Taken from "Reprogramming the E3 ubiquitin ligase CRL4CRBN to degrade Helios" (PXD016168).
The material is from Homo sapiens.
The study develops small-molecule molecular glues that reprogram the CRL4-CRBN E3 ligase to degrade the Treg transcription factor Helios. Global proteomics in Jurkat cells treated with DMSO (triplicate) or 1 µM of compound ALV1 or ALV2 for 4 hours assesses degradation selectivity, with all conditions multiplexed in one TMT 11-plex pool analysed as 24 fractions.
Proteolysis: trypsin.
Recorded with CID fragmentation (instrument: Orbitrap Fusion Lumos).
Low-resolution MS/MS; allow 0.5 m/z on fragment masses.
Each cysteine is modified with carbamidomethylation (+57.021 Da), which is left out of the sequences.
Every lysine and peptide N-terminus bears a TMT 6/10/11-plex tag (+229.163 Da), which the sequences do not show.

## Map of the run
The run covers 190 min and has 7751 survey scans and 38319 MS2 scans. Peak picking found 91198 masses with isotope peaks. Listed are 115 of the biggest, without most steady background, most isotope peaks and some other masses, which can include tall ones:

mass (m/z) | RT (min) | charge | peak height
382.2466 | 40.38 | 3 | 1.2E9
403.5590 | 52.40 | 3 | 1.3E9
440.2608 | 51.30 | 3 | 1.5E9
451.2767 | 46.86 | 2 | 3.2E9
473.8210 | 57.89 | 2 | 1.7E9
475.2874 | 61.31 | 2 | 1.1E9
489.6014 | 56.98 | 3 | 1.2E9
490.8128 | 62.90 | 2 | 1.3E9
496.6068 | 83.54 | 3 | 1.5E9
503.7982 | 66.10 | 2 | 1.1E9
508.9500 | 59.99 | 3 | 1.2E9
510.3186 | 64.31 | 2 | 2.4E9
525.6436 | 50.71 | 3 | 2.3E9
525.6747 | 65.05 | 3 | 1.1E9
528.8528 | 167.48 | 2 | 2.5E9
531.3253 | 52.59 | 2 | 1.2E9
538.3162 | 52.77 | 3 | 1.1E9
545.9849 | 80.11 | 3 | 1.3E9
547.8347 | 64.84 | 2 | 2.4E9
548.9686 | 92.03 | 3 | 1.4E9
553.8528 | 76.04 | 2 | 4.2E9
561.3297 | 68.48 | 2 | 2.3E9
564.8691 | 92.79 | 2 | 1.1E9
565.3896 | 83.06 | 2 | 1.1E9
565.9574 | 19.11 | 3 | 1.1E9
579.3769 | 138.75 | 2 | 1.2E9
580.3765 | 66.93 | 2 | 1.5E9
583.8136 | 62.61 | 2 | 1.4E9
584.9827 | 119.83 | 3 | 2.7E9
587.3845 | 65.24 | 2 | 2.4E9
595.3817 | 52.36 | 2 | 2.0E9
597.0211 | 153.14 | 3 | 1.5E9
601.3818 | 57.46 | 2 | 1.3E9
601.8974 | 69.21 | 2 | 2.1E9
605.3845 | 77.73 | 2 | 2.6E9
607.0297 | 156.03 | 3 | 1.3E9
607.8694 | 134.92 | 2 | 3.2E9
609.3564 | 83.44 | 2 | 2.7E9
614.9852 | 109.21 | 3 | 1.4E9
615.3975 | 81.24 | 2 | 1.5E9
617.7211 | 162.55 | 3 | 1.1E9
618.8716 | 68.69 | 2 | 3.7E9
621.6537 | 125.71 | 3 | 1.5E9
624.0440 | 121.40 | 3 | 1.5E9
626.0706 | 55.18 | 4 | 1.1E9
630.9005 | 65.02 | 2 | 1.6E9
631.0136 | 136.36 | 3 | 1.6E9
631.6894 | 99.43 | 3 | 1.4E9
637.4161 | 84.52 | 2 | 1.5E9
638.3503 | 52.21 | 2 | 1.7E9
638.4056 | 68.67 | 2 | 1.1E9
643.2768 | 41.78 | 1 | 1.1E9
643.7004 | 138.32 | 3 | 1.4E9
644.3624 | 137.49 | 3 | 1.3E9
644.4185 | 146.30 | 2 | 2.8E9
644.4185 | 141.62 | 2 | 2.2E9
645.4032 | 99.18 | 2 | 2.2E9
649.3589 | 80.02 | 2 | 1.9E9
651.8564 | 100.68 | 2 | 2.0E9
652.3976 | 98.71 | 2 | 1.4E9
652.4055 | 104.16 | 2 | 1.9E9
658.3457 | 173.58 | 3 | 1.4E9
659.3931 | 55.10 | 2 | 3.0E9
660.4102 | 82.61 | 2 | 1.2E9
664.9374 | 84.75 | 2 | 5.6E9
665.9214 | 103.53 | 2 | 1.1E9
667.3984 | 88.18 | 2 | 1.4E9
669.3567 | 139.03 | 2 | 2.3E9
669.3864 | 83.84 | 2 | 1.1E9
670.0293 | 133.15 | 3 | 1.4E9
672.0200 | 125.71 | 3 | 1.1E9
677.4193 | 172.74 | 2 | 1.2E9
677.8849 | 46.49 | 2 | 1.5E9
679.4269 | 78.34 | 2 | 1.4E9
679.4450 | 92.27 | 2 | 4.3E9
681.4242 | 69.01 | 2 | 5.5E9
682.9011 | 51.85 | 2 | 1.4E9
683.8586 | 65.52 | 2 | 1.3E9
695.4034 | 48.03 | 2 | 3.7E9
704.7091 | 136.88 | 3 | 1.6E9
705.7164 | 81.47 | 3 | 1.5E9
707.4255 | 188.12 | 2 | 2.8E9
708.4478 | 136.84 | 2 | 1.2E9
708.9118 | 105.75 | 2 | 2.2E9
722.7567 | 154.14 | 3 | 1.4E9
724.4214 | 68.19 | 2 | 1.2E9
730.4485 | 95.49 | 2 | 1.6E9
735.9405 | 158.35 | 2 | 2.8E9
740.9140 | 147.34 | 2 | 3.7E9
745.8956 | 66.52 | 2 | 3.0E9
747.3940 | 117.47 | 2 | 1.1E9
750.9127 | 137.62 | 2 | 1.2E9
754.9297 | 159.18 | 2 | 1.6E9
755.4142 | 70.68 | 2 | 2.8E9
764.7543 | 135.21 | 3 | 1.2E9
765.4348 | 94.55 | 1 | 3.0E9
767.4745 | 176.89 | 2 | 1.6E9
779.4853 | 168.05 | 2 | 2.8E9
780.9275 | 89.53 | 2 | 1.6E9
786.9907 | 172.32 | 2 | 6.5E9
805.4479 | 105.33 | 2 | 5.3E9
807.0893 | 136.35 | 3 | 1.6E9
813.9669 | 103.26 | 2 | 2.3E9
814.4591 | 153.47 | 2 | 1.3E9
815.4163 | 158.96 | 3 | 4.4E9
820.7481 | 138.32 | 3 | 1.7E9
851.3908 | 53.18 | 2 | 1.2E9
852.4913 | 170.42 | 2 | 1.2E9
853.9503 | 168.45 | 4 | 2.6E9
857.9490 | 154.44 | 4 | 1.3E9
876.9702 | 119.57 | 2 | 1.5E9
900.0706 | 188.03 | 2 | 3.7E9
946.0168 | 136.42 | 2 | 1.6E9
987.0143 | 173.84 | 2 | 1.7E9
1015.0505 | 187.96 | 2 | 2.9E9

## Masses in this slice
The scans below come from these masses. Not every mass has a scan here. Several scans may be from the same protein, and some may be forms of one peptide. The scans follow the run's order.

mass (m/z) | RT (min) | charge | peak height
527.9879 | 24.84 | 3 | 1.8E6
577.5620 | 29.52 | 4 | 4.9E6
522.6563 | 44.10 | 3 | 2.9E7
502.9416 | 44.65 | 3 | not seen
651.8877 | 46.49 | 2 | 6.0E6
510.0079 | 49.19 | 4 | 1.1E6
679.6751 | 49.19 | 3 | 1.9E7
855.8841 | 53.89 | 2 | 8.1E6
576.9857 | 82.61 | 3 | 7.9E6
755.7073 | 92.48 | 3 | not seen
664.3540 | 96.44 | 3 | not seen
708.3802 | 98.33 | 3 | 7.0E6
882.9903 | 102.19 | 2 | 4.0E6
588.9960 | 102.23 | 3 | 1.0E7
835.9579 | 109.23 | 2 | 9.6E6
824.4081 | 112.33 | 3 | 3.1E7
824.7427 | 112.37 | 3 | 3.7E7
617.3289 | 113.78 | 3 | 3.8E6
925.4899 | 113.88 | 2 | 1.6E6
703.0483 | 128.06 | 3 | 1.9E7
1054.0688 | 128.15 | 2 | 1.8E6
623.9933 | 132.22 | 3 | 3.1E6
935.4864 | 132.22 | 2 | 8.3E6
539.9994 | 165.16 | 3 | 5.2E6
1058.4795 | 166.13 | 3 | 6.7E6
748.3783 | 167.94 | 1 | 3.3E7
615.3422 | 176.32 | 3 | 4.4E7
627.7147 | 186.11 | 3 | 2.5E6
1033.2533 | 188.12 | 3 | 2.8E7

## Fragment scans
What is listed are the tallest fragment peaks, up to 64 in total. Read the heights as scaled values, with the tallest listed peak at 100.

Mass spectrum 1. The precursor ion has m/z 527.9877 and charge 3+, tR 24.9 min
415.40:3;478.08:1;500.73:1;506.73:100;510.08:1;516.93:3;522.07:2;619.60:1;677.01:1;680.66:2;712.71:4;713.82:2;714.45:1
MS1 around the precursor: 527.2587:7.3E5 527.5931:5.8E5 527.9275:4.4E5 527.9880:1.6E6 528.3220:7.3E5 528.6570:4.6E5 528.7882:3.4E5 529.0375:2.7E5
Plausible peptides:
- KIEM[Oxidation]ETK [about even]
From: Activating signal cointegrator 1 complex subunit 1 (ASCC1, Q8N9N2), if the peptide is right
What each peak is:
m/z 415.40: b3++

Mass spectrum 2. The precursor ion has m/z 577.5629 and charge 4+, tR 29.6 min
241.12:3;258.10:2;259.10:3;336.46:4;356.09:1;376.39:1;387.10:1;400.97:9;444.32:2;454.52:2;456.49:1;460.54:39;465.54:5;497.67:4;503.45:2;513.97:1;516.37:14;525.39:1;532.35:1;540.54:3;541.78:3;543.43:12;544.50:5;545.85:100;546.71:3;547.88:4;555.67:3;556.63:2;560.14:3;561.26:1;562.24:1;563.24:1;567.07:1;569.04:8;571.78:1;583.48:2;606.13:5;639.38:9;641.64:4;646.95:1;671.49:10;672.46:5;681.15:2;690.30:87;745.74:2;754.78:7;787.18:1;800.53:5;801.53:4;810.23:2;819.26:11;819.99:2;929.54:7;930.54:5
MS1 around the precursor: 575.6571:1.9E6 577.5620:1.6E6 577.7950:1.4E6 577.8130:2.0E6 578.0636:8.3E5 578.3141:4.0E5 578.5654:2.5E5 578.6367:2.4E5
Plausible peptides:
- LTVQEEPATTNREPSHIR [almost certain]
From: Glutathione S-transferase C-terminal domain-containing protein (GSTCD, Q8NEC7)
What each peak is:
m/z 400.97: b5++
m/z 460.54: y12+++
m/z 543.43: b3
m/z 544.50: b3 isotope
m/z 555.67: y9++
m/z 606.13: y10++
m/z 671.49: b4
m/z 672.46: b4 isotope
m/z 690.30: y12++
m/z 800.53: b5
m/z 819.26: y14++
m/z 929.54: b6
m/z 930.54: b6 isotope

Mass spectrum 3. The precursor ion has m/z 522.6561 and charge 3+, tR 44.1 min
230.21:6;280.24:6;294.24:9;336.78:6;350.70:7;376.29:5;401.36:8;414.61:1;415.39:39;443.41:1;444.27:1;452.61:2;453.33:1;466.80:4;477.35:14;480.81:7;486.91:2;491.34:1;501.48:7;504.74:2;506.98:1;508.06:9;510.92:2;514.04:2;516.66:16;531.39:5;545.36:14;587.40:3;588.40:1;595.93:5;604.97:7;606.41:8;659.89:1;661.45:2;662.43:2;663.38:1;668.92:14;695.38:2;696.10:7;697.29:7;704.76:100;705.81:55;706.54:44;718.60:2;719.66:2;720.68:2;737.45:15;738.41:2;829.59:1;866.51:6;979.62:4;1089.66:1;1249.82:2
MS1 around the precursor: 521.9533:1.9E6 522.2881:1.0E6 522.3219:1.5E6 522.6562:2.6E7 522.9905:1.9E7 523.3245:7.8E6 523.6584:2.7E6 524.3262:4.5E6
Plausible peptides:
- KIEMETK [almost certain]
From: Activating signal cointegrator 1 complex subunit 1 (ASCC1, Q8N9N2)
What each peak is:
m/z 294.24: b1++
m/z 350.70: b2++
m/z 376.29: y1
m/z 415.39: b3++
m/z 477.35: y2
m/z 480.81: b4++
m/z 516.66: prec-H2O+++
m/z 545.36: b5++
m/z 587.40: b1
m/z 588.40: b1 isotope
m/z 595.93: b6++
m/z 606.41: y3
m/z 737.45: y4
m/z 738.41: y4 isotope
m/z 866.51: y5
m/z 979.62: y6
m/z 1089.66: b5

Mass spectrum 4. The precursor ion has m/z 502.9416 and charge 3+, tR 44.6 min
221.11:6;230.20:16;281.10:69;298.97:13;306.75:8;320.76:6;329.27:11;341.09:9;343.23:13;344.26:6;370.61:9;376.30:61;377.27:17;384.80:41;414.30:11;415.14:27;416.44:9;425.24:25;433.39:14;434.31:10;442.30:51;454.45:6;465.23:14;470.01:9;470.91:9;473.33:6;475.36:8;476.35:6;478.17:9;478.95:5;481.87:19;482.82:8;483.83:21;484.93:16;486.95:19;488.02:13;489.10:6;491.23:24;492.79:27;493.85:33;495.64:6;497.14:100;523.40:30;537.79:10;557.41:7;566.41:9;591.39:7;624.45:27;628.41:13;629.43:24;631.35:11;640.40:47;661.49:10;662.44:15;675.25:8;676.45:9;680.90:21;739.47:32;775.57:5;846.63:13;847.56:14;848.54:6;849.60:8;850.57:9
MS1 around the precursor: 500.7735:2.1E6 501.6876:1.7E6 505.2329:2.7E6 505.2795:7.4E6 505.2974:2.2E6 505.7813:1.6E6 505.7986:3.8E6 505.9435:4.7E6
Plausible peptides:
- WSHQDTFK [almost certain]
From: DNA polymerase kappa (POLK, Q9UBT6)
What each peak is:
m/z 320.76: b3++
m/z 376.30: y1
m/z 377.27: y1 isotope
m/z 384.80: b4++
m/z 433.39: b5-H2O++
m/z 442.30: b5++
m/z 475.36: a2
m/z 483.83: b6-H2O++
m/z 492.79: b6++
m/z 497.14: prec-H2O+++
m/z 523.40: y2
m/z 557.41: b7-H2O++
m/z 566.41: b7++
m/z 624.45: y3
m/z 640.40: b3
m/z 739.47: y4

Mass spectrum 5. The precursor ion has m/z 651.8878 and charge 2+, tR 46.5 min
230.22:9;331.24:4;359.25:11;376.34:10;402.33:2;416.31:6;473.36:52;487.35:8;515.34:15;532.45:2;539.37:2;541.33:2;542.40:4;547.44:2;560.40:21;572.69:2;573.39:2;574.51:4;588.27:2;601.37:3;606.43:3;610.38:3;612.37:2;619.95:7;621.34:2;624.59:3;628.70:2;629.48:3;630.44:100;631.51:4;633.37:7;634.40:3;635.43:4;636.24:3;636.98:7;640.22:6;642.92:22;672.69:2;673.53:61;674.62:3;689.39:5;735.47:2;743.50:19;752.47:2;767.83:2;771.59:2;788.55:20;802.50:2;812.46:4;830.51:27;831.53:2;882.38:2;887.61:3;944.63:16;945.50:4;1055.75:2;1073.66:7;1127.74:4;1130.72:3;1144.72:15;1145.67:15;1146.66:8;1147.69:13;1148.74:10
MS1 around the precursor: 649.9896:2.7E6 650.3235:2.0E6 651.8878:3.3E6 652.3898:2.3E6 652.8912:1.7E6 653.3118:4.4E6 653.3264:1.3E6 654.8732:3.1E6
Plausible peptides:
- EGATLEPK [highly likely]
From: Serine/threonine-protein kinase TAO2 (TAOK2, Q9UL54)
What each peak is:
m/z 331.24: a1
m/z 359.25: b1
m/z 376.34: y1
m/z 416.31: b2
m/z 473.36: y2
m/z 487.35: b3
m/z 560.40: a4
m/z 642.92: prec-H2O++
m/z 812.46: b6-H2O
m/z 830.51: b6
m/z 831.53: b6 isotope
m/z 887.61: y6
m/z 944.63: y7
m/z 945.50: y7 isotope

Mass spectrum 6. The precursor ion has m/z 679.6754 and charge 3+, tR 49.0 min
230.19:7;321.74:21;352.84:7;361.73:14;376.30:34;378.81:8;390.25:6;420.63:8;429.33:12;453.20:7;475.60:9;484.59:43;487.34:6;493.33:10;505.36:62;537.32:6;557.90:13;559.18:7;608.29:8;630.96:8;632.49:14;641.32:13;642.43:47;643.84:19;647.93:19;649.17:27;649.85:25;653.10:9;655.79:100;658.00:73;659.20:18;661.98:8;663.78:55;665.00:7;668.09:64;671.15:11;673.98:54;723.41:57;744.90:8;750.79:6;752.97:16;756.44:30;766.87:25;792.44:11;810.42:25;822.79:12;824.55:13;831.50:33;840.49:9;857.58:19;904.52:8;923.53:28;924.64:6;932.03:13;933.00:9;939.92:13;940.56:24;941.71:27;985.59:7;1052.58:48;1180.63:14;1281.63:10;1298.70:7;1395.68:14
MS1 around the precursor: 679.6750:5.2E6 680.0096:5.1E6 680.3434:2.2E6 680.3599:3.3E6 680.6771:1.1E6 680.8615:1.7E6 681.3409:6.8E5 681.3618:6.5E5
Plausible peptides:
- CFADSLEQTNHEK [almost certain]
From: Reticulon-4 (RTN4, Q9NQC3)
What each peak is:
m/z 321.74: y3++
m/z 376.30: y1
m/z 378.81: y4++
m/z 390.25: b1
m/z 429.33: y5++
m/z 453.20: b6-H2O++
m/z 487.34: y2-H2O
m/z 493.33: y6++
m/z 505.36: y2
m/z 537.32: b2
m/z 557.90: y7++
m/z 608.29: b3
m/z 632.49: b9-H2O++
m/z 641.32: b9++
m/z 642.43: y3
m/z 658.00: y9++
m/z 673.98: prec-H2O+++
m/z 723.41: b4
m/z 750.79: y11++
m/z 756.44: y4
m/z 766.87: b11++
m/z 792.44: b5-H2O
m/z 810.42: b5
m/z 824.55: y12++
m/z 831.50: b12++
m/z 840.49: y5-NH3
m/z 857.58: y5
m/z 923.53: b6
m/z 924.64: b6 isotope
m/z 985.59: y6
m/z 1052.58: b7
m/z 1180.63: b8
m/z 1281.63: b9
m/z 1395.68: b10

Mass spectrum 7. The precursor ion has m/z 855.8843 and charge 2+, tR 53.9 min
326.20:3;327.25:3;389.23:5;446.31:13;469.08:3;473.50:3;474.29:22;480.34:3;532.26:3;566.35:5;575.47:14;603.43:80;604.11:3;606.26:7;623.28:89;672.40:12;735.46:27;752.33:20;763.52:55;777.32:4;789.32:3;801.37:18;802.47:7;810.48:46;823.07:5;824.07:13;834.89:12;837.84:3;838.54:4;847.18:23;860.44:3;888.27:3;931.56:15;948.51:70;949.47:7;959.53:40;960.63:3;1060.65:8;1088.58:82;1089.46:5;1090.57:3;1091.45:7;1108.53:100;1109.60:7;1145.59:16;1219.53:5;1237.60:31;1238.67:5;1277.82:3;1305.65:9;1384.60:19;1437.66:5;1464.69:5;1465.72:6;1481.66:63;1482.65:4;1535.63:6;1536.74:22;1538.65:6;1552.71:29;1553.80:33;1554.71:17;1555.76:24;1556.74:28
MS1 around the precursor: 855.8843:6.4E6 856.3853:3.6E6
Plausible peptides:
- PFECPVEGCCAR [almost certain]
From: Zinc finger protein ZXDC (ZXDC, Q2QGD7)
What each peak is:
m/z 327.25: b1
m/z 389.23: y3-NH3
m/z 446.31: a2
m/z 474.29: b2
m/z 566.35: y4
m/z 575.47: a3
m/z 603.43: b3
m/z 606.26: y5-NH3
m/z 623.28: y5
m/z 735.46: a4
m/z 752.33: y6
m/z 763.52: b4
m/z 847.18: prec-H2O++
m/z 860.44: b5
m/z 931.56: a6
m/z 948.51: y8
m/z 949.47: y8 isotope
m/z 959.53: b6
m/z 960.63: b6 isotope
m/z 1060.65: a7
m/z 1088.58: b7
m/z 1089.46: b7 isotope
m/z 1091.45: y9-NH3
m/z 1108.53: y9
m/z 1109.60: y9 isotope
m/z 1145.59: b8
m/z 1219.53: y10-H2O
m/z 1237.60: y10
m/z 1238.67: y10 isotope
m/z 1305.65: b9
m/z 1384.60: y11
m/z 1437.66: a10
m/z 1465.72: b10
m/z 1536.74: b11

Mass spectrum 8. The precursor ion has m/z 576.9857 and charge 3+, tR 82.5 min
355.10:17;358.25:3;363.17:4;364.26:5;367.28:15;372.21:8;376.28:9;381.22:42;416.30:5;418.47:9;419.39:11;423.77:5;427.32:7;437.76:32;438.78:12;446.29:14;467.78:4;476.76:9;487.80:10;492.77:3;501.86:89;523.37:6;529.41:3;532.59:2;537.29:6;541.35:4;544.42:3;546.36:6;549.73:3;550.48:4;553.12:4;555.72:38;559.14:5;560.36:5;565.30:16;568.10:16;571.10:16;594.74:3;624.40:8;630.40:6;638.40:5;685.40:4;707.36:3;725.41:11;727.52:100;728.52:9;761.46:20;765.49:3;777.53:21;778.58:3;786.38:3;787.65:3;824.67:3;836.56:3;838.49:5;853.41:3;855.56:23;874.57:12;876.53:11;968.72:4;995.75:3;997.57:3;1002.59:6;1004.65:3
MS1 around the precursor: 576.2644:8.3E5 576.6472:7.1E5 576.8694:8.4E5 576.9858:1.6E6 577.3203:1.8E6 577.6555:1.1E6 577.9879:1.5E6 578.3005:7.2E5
Plausible peptides:
- CFSHLQPTLLQR [almost certain]
From: PHD finger protein 13 (PHF13, Q86YI8)
What each peak is:
m/z 364.26: y6++
m/z 381.22: b4++
m/z 416.30: y3
m/z 419.39: y7-H2O++
m/z 437.76: b5++
m/z 501.86: b6++
m/z 529.41: y4
m/z 537.29: b2
m/z 550.48: b7++
m/z 571.10: prec-H2O+++
m/z 624.40: b3
m/z 630.40: y5
m/z 727.52: y6
m/z 728.52: y6 isotope
m/z 761.46: b4
m/z 855.56: y7
m/z 874.57: b5
m/z 968.72: y8
m/z 1002.59: b6

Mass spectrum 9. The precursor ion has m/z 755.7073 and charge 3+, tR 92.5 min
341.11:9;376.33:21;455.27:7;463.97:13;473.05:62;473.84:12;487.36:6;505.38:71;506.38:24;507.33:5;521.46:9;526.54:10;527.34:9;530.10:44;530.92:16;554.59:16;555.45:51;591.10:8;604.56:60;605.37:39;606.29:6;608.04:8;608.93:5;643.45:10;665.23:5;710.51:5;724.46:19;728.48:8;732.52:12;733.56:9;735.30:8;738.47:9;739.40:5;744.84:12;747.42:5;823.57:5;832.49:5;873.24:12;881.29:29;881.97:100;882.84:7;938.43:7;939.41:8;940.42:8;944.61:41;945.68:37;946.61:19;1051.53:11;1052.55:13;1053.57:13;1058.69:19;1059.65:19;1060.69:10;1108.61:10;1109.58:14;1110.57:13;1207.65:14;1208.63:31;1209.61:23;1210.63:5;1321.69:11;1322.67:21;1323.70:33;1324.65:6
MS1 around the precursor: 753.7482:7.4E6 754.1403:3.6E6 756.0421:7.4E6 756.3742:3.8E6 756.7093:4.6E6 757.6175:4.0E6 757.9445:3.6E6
Plausible peptides:
- VCCCELGVNPDQVEK [almost certain]
From: Ankyrin repeat domain-containing protein 40 (ANKRD40, Q6AI12)
What each peak is:
m/z 376.33: y1
m/z 473.05: y6++
m/z 487.36: y2-H2O
m/z 505.38: y2
m/z 506.38: y2 isotope
m/z 530.10: y7++
m/z 604.56: y3 or b8++
m/z 608.04: y9++
m/z 732.52: y4
m/z 881.29: b13++
m/z 938.43: b5
m/z 944.61: y6
m/z 1051.53: b6
m/z 1058.69: y7
m/z 1108.61: b7
m/z 1207.65: b8
m/z 1321.69: b9

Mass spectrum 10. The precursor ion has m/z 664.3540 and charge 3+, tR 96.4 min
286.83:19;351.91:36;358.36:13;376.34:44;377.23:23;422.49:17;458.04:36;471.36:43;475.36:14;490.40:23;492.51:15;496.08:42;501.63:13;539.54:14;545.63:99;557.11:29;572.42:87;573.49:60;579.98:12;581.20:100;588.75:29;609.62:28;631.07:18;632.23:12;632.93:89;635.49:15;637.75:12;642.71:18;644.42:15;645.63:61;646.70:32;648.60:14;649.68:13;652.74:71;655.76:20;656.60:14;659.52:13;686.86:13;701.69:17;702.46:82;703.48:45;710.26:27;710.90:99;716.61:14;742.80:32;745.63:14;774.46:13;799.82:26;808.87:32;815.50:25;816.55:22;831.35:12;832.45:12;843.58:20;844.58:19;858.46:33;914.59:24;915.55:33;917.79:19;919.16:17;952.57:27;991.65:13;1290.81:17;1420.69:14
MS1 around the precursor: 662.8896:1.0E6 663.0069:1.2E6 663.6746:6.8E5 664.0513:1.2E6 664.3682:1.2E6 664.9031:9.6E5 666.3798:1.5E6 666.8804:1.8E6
Plausible peptides:
- EWNGVVSESDSPVK [almost certain]
From: DNA ligase 1 (LIG1, P18858)
What each peak is:
m/z 286.83: y3++
m/z 358.36: y1-H2O
m/z 376.34: y1
m/z 475.36: y2
m/z 492.51: b7-H2O++
m/z 496.08: y7++
m/z 501.63: b7++
m/z 539.54: y8++
m/z 557.11: b8-H2O++
m/z 572.42: y3
m/z 579.98: y9-H2O++
m/z 588.75: y9++
m/z 609.62: b9++
m/z 659.52: y4
m/z 710.26: b11++
m/z 774.46: y5
m/z 808.87: b13++
m/z 815.50: b5
m/z 843.58: y6-H2O
m/z 914.59: b6

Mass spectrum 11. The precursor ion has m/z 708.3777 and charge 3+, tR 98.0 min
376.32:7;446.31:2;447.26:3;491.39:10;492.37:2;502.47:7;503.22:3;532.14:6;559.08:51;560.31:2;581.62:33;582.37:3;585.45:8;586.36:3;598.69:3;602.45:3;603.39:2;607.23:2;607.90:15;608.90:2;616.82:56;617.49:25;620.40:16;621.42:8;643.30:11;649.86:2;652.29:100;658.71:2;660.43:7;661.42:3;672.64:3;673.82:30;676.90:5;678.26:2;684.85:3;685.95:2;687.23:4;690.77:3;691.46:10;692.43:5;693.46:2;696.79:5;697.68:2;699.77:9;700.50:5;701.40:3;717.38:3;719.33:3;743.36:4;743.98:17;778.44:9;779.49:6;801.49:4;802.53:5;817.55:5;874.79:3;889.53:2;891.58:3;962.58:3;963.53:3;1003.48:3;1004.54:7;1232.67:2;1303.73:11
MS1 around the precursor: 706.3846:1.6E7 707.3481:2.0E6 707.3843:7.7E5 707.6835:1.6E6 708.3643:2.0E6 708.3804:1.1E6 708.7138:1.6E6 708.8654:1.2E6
Plausible peptides:
- M[Oxidation]IAVCQNVALSAEDK [almost certain]
From: Large ribosomal subunit protein uL10m (MRPL10, Q7Z7H8)
What each peak is:
m/z 376.32: y1
m/z 491.39: y2
m/z 492.37: y2 isotope
m/z 581.62: b8++
m/z 602.45: y3-H2O
m/z 607.90: b9-H2O++
m/z 616.82: b9++
m/z 620.40: y3
m/z 621.42: y3 isotope
m/z 643.30: y10-H2O++
m/z 652.29: y10++
m/z 660.43: b4
m/z 661.42: b4 isotope
m/z 673.82: b10++
m/z 691.46: y4
m/z 692.43: y4 isotope
m/z 778.44: y5
m/z 779.49: y5 isotope
m/z 802.53: b5-H2O
m/z 891.58: y6
m/z 962.58: y7
m/z 1232.67: b9
m/z 1303.73: y10

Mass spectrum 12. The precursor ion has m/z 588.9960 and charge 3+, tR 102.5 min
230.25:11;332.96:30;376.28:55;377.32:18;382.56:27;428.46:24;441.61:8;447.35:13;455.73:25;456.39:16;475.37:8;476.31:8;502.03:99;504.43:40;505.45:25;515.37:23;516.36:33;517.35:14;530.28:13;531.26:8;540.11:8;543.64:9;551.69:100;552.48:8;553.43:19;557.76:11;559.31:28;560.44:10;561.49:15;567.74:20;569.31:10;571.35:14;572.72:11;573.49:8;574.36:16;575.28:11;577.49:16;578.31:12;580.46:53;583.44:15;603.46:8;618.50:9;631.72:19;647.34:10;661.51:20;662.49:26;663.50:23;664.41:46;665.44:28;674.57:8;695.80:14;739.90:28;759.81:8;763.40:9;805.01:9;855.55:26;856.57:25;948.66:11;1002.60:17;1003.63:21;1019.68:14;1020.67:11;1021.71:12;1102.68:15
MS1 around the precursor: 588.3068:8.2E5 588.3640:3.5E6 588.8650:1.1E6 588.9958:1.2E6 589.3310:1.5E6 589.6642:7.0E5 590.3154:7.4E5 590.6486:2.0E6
Plausible peptides:
- SNVPEVFVCQK [almost certain]
From: PHD finger protein 13 (PHF13, Q86YI8)
What each peak is:
m/z 332.96: y3++
m/z 376.28: y1
m/z 377.32: y1 isotope
m/z 428.46: b6++
m/z 455.73: y5++
m/z 502.03: b7++
m/z 504.43: y2
m/z 530.28: b3
m/z 551.69: b8++
m/z 618.50: y8++
m/z 631.72: b9++
m/z 647.34: y3-NH3
m/z 664.41: y3
m/z 695.80: b10++
m/z 763.40: y4
m/z 855.55: b6
m/z 1002.60: b7

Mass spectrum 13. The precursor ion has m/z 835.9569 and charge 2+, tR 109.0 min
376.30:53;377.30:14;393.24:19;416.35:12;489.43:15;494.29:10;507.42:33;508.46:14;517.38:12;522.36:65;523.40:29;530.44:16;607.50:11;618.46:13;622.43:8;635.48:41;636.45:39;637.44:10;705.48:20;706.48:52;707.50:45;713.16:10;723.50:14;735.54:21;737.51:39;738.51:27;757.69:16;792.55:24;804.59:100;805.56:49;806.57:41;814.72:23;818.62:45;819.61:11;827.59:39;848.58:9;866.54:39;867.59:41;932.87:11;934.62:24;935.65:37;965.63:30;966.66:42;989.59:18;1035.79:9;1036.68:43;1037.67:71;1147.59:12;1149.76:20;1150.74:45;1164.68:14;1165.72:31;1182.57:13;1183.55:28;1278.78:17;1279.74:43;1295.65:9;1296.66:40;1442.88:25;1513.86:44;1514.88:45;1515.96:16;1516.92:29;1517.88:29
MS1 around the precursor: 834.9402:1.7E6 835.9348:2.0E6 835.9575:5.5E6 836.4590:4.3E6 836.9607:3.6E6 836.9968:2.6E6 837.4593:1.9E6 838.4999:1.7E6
Plausible peptides:
- YEIAVETEMK [almost certain]
From: Replication factor C subunit 1 (RFC1, P35251)
What each peak is:
m/z 376.30: y1
m/z 377.30: y1 isotope
m/z 393.24: b1
m/z 489.43: y2-H2O
m/z 494.29: a2
m/z 507.42: y2
m/z 508.46: y2 isotope
m/z 522.36: b2
m/z 523.40: b2 isotope
m/z 607.50: a3
m/z 618.46: y3-H2O or b3-NH3
m/z 635.48: b3
m/z 636.45: y3
m/z 637.44: y3 isotope
m/z 706.48: b4
m/z 737.51: y4
m/z 848.58: y5-H2O
m/z 866.54: y5
m/z 934.62: b6
m/z 965.63: y6
m/z 1036.68: y7
m/z 1149.76: y8
m/z 1164.68: b8
m/z 1278.78: y9
m/z 1295.65: b9

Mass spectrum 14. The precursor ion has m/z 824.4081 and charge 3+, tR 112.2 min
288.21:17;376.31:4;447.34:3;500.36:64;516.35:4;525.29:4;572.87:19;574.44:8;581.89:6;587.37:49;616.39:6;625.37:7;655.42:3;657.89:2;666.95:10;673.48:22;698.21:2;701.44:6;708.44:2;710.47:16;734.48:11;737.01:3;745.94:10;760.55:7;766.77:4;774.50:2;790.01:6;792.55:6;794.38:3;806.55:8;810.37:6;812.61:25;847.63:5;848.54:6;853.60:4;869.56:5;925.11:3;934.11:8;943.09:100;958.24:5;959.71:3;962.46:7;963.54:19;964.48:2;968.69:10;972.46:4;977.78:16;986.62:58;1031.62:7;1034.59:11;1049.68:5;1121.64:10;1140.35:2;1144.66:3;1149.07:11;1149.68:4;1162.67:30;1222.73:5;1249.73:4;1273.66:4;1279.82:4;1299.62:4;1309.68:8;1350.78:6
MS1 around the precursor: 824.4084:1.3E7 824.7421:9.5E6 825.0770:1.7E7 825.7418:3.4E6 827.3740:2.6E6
Plausible peptides:
- SASVVSSDSISTSADNFSPDLR [almost certain]
From: Phosphatidylinositol-3,5-bisphosphate 3-phosphatase MTMR2 (MTMR2, Q13614)
What each peak is:
m/z 288.21: y2
m/z 447.34: a3
m/z 500.36: y4
m/z 574.44: b4
m/z 587.37: y5
m/z 616.39: b11-H2O++
m/z 625.37: b11++
m/z 666.95: b12-H2O++
m/z 673.48: b5
m/z 710.47: b13-H2O++
m/z 734.48: y6
m/z 745.94: b14-H2O++
m/z 760.55: b6
m/z 812.61: b15++
m/z 847.63: b7
m/z 848.54: y7
m/z 869.56: b16++
m/z 934.11: b17-H2O++
m/z 943.09: b17++
m/z 962.46: b8
m/z 963.54: y8
m/z 964.48: y8 isotope
m/z 977.78: b18-H2O++
m/z 986.62: b18++
m/z 1031.62: b9-H2O
m/z 1034.59: y9
m/z 1049.68: b9
m/z 1121.64: y10
m/z 1144.66: b10-H2O
m/z 1149.07: b21++
m/z 1162.67: b10
m/z 1222.73: y11
m/z 1249.73: b11
m/z 1309.68: y12
m/z 1350.78: b12

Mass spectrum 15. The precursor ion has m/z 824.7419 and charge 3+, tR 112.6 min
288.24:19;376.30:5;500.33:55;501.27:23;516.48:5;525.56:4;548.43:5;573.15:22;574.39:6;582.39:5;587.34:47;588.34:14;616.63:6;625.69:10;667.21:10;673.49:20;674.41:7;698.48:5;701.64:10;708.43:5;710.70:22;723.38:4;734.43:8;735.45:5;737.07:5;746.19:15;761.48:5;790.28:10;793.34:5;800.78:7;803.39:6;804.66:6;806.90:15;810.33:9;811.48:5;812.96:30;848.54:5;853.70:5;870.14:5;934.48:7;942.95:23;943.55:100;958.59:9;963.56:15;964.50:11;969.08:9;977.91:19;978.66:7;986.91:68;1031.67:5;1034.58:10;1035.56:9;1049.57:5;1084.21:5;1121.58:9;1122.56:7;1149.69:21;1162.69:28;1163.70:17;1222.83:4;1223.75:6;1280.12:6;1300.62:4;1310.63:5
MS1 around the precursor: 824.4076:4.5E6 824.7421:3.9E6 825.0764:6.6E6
Plausible peptides:
- SASVVSSDSISTSADNFSPDLR via the M+1 peak [almost certain]
From: Phosphatidylinositol-3,5-bisphosphate 3-phosphatase MTMR2 (MTMR2, Q13614)
What each peak is:
m/z 288.24: y2
m/z 500.33: y4
m/z 501.27: y4 isotope
m/z 587.34: y5
m/z 588.34: y5 isotope
m/z 625.69: b11++
m/z 667.21: b12-H2O++
m/z 673.49: b5
m/z 674.41: b5 isotope
m/z 710.70: b13-H2O++
m/z 734.43: y6
m/z 735.45: y6 isotope
m/z 746.19: b14-H2O++
m/z 848.54: y7
m/z 942.95: b17++
m/z 963.56: y8
m/z 964.50: y8 isotope
m/z 986.91: b18++
m/z 1031.67: b9-H2O
m/z 1034.58: y9
m/z 1049.57: b9
m/z 1121.58: y10
m/z 1122.56: y10 isotope
m/z 1162.69: b10
m/z 1163.70: b10 isotope

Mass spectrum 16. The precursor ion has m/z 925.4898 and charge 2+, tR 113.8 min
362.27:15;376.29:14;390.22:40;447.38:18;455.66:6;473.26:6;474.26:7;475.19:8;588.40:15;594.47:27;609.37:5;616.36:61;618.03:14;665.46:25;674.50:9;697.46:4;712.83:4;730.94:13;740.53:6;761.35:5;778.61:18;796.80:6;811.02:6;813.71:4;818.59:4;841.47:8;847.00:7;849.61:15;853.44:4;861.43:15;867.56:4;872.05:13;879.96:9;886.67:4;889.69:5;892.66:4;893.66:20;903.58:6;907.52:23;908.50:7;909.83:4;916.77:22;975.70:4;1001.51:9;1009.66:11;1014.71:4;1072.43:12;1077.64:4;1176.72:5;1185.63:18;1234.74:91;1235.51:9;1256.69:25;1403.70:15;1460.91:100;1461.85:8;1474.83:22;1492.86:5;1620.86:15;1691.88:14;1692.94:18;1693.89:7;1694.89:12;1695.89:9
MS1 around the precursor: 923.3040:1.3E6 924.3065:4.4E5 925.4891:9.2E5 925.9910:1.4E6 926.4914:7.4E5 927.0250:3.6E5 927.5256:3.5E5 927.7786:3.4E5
Plausible peptides:
- CPEPQCALAFAK [almost certain]
From: Zinc finger protein ZXDC (ZXDC, Q2QGD7)
What each peak is:
m/z 362.27: a1
m/z 376.29: y1
m/z 390.22: b1
m/z 447.38: y2
m/z 588.40: a3
m/z 594.47: y3
m/z 616.36: b3
m/z 618.03: y9++
m/z 665.46: y4
m/z 730.94: y11++
m/z 778.61: y5
m/z 841.47: b5
m/z 849.61: y6
m/z 916.77: prec-H2O++
m/z 1001.51: b6
m/z 1009.66: y7
m/z 1072.43: b7
m/z 1185.63: b8
m/z 1234.74: y9
m/z 1256.69: b9
m/z 1403.70: b10
m/z 1460.91: y11
m/z 1461.85: y11 isotope
m/z 1474.83: b11

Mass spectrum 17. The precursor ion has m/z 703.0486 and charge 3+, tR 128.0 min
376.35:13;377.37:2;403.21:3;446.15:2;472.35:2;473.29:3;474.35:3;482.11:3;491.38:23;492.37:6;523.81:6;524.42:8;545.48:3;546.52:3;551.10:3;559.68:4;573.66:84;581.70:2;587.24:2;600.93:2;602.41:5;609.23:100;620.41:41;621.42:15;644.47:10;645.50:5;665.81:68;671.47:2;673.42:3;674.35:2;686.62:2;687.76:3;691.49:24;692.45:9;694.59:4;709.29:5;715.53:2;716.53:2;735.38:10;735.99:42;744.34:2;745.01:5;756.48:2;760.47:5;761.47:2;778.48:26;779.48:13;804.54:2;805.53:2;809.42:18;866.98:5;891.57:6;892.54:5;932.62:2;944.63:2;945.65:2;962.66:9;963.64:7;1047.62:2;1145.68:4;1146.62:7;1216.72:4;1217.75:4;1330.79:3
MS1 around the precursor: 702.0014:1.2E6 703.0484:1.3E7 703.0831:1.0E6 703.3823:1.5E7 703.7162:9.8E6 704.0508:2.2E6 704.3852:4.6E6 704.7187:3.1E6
Against scan 11, this peptide measures about 15.99 Da lighter. The peaks in common include that scan's y1, y2, y3, y4, y5, y6 and y7. Shifted by that mass, divided by the ion's charge: scan 11's b4 to 644.47, b8++ to 573.66, b9 to 1216.72, b9++ to 609.23, b10++ to 665.81.
Plausible peptides:
- MIAVCQNVALSAEDK [almost certain]
From: Large ribosomal subunit protein uL10m (MRPL10, Q7Z7H8)
What each peak is:
m/z 376.35: y1
m/z 377.37: y1 isotope
m/z 491.38: y2
m/z 492.37: y2 isotope
m/z 523.81: b7++
m/z 545.48: b3
m/z 573.66: b8++
m/z 602.41: y3-H2O
m/z 609.23: b9++
m/z 620.41: y3
m/z 621.42: y3 isotope
m/z 644.47: b4
m/z 645.50: b4 isotope
m/z 665.81: b10++
m/z 673.42: y4-H2O
m/z 691.49: y4
m/z 692.45: y4 isotope
m/z 735.38: b12-H2O++
m/z 760.47: y5-H2O
m/z 778.48: y5
m/z 779.48: y5 isotope
m/z 804.54: b5
m/z 809.42: b13++
m/z 891.57: y6
m/z 932.62: b6
m/z 944.63: y7-H2O
m/z 962.66: y7
m/z 1145.68: b8
m/z 1216.72: b9

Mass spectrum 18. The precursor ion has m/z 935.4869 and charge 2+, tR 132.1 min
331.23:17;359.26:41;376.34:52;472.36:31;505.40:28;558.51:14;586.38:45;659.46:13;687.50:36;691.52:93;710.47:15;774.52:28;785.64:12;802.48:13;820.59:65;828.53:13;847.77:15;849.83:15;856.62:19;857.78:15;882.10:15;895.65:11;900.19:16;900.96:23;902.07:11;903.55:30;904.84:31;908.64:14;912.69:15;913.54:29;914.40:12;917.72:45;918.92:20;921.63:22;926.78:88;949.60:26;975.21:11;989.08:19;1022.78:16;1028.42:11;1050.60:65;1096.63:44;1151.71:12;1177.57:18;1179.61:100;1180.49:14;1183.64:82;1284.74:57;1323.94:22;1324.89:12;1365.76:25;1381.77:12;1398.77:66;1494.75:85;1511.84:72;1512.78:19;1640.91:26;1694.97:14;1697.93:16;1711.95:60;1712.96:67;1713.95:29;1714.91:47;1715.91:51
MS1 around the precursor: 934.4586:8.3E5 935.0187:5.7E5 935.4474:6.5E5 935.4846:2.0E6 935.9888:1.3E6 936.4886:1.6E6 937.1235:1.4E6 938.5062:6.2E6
Plausible peptides:
- ELNTSFEEWEK [almost certain]
From: DNA annealing helicase and endonuclease ZRANB3 (ZRANB3, Q5FWF4)
What each peak is:
m/z 331.23: a1
m/z 359.26: b1
m/z 376.34: y1
m/z 472.36: b2
m/z 505.40: y2
m/z 558.51: a3
m/z 586.38: b3
m/z 659.46: a4
m/z 687.50: b4
m/z 691.52: y3
m/z 774.52: b5
m/z 802.48: y4-H2O
m/z 820.59: y4
m/z 903.55: b6-H2O
m/z 921.63: b6
m/z 926.78: prec-H2O++
m/z 949.60: y5
m/z 1050.60: b7
m/z 1096.63: y6
m/z 1179.61: b8
m/z 1180.49: b8 isotope
m/z 1183.64: y7
m/z 1284.74: y8
m/z 1365.76: b9
m/z 1381.77: y9-NH3
m/z 1398.77: y9
m/z 1494.75: b10
m/z 1511.84: y10
m/z 1512.78: y10 isotope

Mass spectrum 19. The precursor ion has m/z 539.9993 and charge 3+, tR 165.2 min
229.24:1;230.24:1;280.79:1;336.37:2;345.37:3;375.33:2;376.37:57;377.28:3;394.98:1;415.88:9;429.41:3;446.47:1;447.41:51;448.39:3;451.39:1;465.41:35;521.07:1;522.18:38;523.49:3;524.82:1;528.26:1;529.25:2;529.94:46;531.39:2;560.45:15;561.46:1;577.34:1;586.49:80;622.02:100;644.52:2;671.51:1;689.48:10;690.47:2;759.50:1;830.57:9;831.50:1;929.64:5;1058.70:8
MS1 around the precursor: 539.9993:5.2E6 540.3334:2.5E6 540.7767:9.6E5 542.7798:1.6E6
Plausible peptides:
- TSIIDAVELAK [almost certain]
From: Single-strand DNA endonuclease ASTE1 (ASTE1, Q2TB18)
What each peak is:
m/z 345.37: y4++
m/z 376.37: y1
m/z 377.28: y1 isotope
m/z 415.88: b6++
m/z 429.41: y2-H2O
m/z 447.41: y2
m/z 448.39: y2 isotope
m/z 465.41: b7++
m/z 529.94: b8++
m/z 560.45: y3
m/z 561.46: y3 isotope
m/z 586.49: b9++
m/z 622.02: b10++
m/z 689.48: y4
m/z 690.47: y4 isotope
m/z 759.50: b5
m/z 830.57: b6
m/z 831.50: b6 isotope
m/z 929.64: b7
m/z 1058.70: b8

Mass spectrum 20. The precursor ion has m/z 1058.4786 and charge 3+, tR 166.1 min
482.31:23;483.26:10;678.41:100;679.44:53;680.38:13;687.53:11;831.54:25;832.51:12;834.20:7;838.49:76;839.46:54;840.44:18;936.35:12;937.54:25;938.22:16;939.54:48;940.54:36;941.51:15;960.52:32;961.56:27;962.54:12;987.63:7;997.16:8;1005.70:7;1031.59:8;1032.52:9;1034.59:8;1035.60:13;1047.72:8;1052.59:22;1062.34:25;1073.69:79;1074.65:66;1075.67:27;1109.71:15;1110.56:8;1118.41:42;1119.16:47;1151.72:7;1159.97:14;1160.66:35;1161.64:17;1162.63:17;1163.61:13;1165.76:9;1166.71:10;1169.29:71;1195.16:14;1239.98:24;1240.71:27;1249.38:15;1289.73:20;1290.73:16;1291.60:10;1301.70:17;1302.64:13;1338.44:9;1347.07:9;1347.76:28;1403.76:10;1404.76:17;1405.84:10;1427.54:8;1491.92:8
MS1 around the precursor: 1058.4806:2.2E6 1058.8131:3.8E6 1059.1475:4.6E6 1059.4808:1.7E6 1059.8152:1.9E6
Plausible peptides:
- MNENLEISENSDDCQILTCPVCFR [almost certain]
From: DNA polymerase kappa (POLK, Q9UBT6)
What each peak is:
m/z 482.31: y3
m/z 483.26: y3 isotope
m/z 678.41: y5
m/z 679.44: y5 isotope
m/z 831.54: b5
m/z 832.51: b5 isotope
m/z 838.49: y6
m/z 939.54: y7
m/z 940.54: y7 isotope
m/z 960.52: b6
m/z 1034.59: y8-H2O
m/z 1035.60: y8-NH3
m/z 1052.59: y8
m/z 1073.69: b7
m/z 1074.65: b7 isotope
m/z 1118.41: b17++
m/z 1160.66: b8
m/z 1161.64: b8 isotope
m/z 1165.76: y9
m/z 1289.73: b9
m/z 1290.73: b9 isotope
m/z 1403.76: b10

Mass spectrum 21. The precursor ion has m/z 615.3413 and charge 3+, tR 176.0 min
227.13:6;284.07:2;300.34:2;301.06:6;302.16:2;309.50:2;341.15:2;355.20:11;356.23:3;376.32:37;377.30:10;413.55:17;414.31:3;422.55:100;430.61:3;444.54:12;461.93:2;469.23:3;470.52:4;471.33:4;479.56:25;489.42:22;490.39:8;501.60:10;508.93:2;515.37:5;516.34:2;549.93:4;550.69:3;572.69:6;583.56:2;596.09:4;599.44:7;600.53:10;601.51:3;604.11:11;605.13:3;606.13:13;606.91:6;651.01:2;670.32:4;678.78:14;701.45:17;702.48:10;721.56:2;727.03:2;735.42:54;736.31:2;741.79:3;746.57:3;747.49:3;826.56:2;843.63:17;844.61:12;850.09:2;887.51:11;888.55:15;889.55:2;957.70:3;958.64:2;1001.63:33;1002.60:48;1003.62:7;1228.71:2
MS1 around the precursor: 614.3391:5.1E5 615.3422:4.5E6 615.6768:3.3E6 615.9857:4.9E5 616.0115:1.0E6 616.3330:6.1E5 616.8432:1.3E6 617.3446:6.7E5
Plausible peptides:
- GDIWWNPEQLK [almost certain]
From: HEAT repeat-containing protein 1 (HEATR1, Q9H583)
What each peak is:
m/z 376.32: y1
m/z 377.30: y1 isotope
m/z 413.55: y5-H2O++
m/z 422.55: y5++
m/z 444.54: b5++
m/z 479.56: y6++
m/z 489.42: y2
m/z 490.39: y2 isotope
m/z 501.60: b6++
m/z 515.37: b3
m/z 516.34: b3 isotope
m/z 549.93: b7++
m/z 599.44: y3-H2O
m/z 600.53: y3-NH3
m/z 601.51: y3-NH3 isotope
m/z 678.78: b9++
m/z 701.45: b4
m/z 702.48: b4 isotope
m/z 746.57: y4
m/z 826.56: y5-NH3
m/z 843.63: y5
m/z 887.51: b5
m/z 957.70: y6
m/z 1001.63: b6

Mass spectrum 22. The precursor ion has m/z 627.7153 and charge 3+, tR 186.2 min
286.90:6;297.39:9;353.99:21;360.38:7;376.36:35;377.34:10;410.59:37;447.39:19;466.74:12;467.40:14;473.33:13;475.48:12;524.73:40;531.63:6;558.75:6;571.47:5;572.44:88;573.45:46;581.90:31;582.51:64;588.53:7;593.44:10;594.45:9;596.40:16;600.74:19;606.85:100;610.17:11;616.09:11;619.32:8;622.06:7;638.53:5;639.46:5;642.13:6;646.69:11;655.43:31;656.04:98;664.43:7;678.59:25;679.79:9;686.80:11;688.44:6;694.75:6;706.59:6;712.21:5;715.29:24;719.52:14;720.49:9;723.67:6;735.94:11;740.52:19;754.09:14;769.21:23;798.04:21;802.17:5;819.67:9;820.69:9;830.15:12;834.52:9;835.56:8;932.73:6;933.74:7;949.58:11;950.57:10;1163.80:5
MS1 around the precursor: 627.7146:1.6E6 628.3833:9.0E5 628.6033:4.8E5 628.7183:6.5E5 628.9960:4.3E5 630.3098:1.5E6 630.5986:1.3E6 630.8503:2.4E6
Plausible peptides:
- LLHLLLDDM[Oxidation]PVK [almost certain]
From: Nuclear pore complex protein Nup205 (NUP205, Q92621)
What each peak is:
m/z 286.90: y3++
m/z 297.39: b3++
m/z 353.99: b4++
m/z 360.38: y4++
m/z 376.36: y1
m/z 377.34: y1 isotope
m/z 410.59: b5++
m/z 475.48: y2 or y6++
m/z 524.73: b7++
m/z 572.44: y3
m/z 581.90: b8++
m/z 588.53: y8++
m/z 593.44: b3
m/z 622.06: prec-H2O+++
m/z 646.69: b9-H2O++
m/z 655.43: b9++
m/z 678.59: a4
m/z 688.44: b4-H2O
m/z 706.59: b4
m/z 719.52: y4
m/z 819.67: b5
m/z 834.52: y5
m/z 932.73: b6
m/z 949.58: y6

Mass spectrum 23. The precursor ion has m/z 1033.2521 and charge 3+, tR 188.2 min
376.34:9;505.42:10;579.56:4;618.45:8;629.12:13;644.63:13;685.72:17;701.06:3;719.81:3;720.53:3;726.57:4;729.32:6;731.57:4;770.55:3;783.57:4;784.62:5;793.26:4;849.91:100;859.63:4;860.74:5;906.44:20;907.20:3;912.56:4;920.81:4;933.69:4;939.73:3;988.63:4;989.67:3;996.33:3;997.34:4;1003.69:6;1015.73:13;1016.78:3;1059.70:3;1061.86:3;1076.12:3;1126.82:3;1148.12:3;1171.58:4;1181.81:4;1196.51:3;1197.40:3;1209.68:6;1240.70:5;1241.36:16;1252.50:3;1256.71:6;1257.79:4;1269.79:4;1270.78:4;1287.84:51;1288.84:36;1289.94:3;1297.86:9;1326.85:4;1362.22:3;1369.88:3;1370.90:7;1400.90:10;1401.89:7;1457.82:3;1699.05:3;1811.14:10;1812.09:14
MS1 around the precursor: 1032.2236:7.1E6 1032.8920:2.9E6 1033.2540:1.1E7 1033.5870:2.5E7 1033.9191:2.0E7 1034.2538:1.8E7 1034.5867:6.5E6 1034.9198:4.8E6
Plausible peptides:
- VLQGVNGEMVLSQLLPMAEQLLEK [almost certain]
From: HEAT repeat-containing protein 1 (HEATR1, Q9H583)
What each peak is:
m/z 376.34: y1
m/z 505.42: y2
m/z 618.45: y3
m/z 629.12: b10++
m/z 644.63: y9++
m/z 685.72: b11++
m/z 701.06: y10++
m/z 726.57: b5
m/z 731.57: y4
m/z 793.26: b13++
m/z 849.91: b14++
m/z 859.63: y5
m/z 906.44: b15++
m/z 988.63: y6
m/z 989.67: y6 isotope
m/z 1059.70: y7
m/z 1240.70: b21++
m/z 1256.71: b10
m/z 1257.79: b10 isotope
m/z 1269.79: y9-H2O
m/z 1287.84: y9
m/z 1288.84: y9 isotope
m/z 1369.88: b11
m/z 1400.90: y10
m/z 1401.89: y10 isotope
m/z 1811.14: b15

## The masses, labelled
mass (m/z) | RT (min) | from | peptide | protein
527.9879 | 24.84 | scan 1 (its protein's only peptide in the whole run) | KIEM[Oxidation]ETK (uncertain) | ASCC1, if the peptide is right (rests on one peptide)
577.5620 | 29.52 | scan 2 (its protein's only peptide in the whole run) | LTVQEEPATTNREPSHIR | GSTCD (rests on one peptide)
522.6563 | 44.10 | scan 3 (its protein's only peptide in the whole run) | KIEMETK | ASCC1 (rests on one peptide)
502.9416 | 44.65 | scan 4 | WSHQDTFK | POLK
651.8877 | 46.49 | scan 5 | EGATLEPK | TAOK2
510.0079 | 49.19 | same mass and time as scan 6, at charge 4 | CFADSLEQTNHEK | RTN4
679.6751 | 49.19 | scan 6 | CFADSLEQTNHEK | RTN4
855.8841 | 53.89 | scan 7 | PFECPVEGCCAR | ZXDC
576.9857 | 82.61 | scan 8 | CFSHLQPTLLQR | PHF13
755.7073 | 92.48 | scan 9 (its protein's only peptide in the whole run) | VCCCELGVNPDQVEK | ANKRD40 (rests on one peptide)
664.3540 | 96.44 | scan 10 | EWNGVVSESDSPVK | LIG1
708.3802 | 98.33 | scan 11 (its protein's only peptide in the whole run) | M[Oxidation]IAVCQNVALSAEDK | MRPL10 (rests on one peptide)
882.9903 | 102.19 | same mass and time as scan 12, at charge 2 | SNVPEVFVCQK | PHF13
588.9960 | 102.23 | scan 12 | SNVPEVFVCQK | PHF13
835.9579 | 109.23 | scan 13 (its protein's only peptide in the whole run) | YEIAVETEMK | RFC1 (rests on one peptide)
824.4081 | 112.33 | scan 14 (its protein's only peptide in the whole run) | SASVVSSDSISTSADNFSPDLR | MTMR2 (rests on one peptide)
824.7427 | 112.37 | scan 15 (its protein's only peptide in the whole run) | SASVVSSDSISTSADNFSPDLR via the M+1 peak | MTMR2 (rests on one peptide)
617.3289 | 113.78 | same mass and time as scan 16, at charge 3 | CPEPQCALAFAK | ZXDC
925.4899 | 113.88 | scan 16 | CPEPQCALAFAK | ZXDC
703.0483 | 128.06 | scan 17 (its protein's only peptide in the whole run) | MIAVCQNVALSAEDK | MRPL10 (rests on one peptide)
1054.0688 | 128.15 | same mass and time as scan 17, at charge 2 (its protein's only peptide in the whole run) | MIAVCQNVALSAEDK | MRPL10 (rests on one peptide)
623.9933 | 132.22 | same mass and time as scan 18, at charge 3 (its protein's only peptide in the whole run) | ELNTSFEEWEK | ZRANB3 (rests on one peptide)
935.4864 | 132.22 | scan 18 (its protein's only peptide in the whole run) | ELNTSFEEWEK | ZRANB3 (rests on one peptide)
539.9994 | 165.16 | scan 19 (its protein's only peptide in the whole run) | TSIIDAVELAK | ASTE1 (rests on one peptide)
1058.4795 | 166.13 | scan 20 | MNENLEISENSDDCQILTCPVCFR | POLK
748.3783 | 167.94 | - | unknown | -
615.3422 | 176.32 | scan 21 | GDIWWNPEQLK | HEATR1
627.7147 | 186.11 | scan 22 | LLHLLLDDM[Oxidation]PVK | NUP205
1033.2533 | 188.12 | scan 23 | VLQGVNGEMVLSQLLPMAEQLLEK | HEATR1

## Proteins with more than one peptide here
- Scans 4 and 20: 2 peptides of DNA polymerase kappa (POLK, Q9UBT6). These scans cover residues 577-584 and 606-629 of its 870 residues.
- Scans 7 and 16: 2 peptides of Zinc finger protein ZXDC (ZXDC, Q2QGD7). These scans cover residues 177-188 and 417-428 of its 858 residues.
- Scans 8 and 12: 2 peptides of PHD finger protein 13 (PHF13, Q86YI8). These scans cover residues 89-100 and 266-276 of its 300 residues.
- Scans 21 and 23: 2 peptides of HEAT repeat-containing protein 1 (HEATR1, Q9H583). These scans cover residues 809-819 and 1021-1044 of its 2144 residues.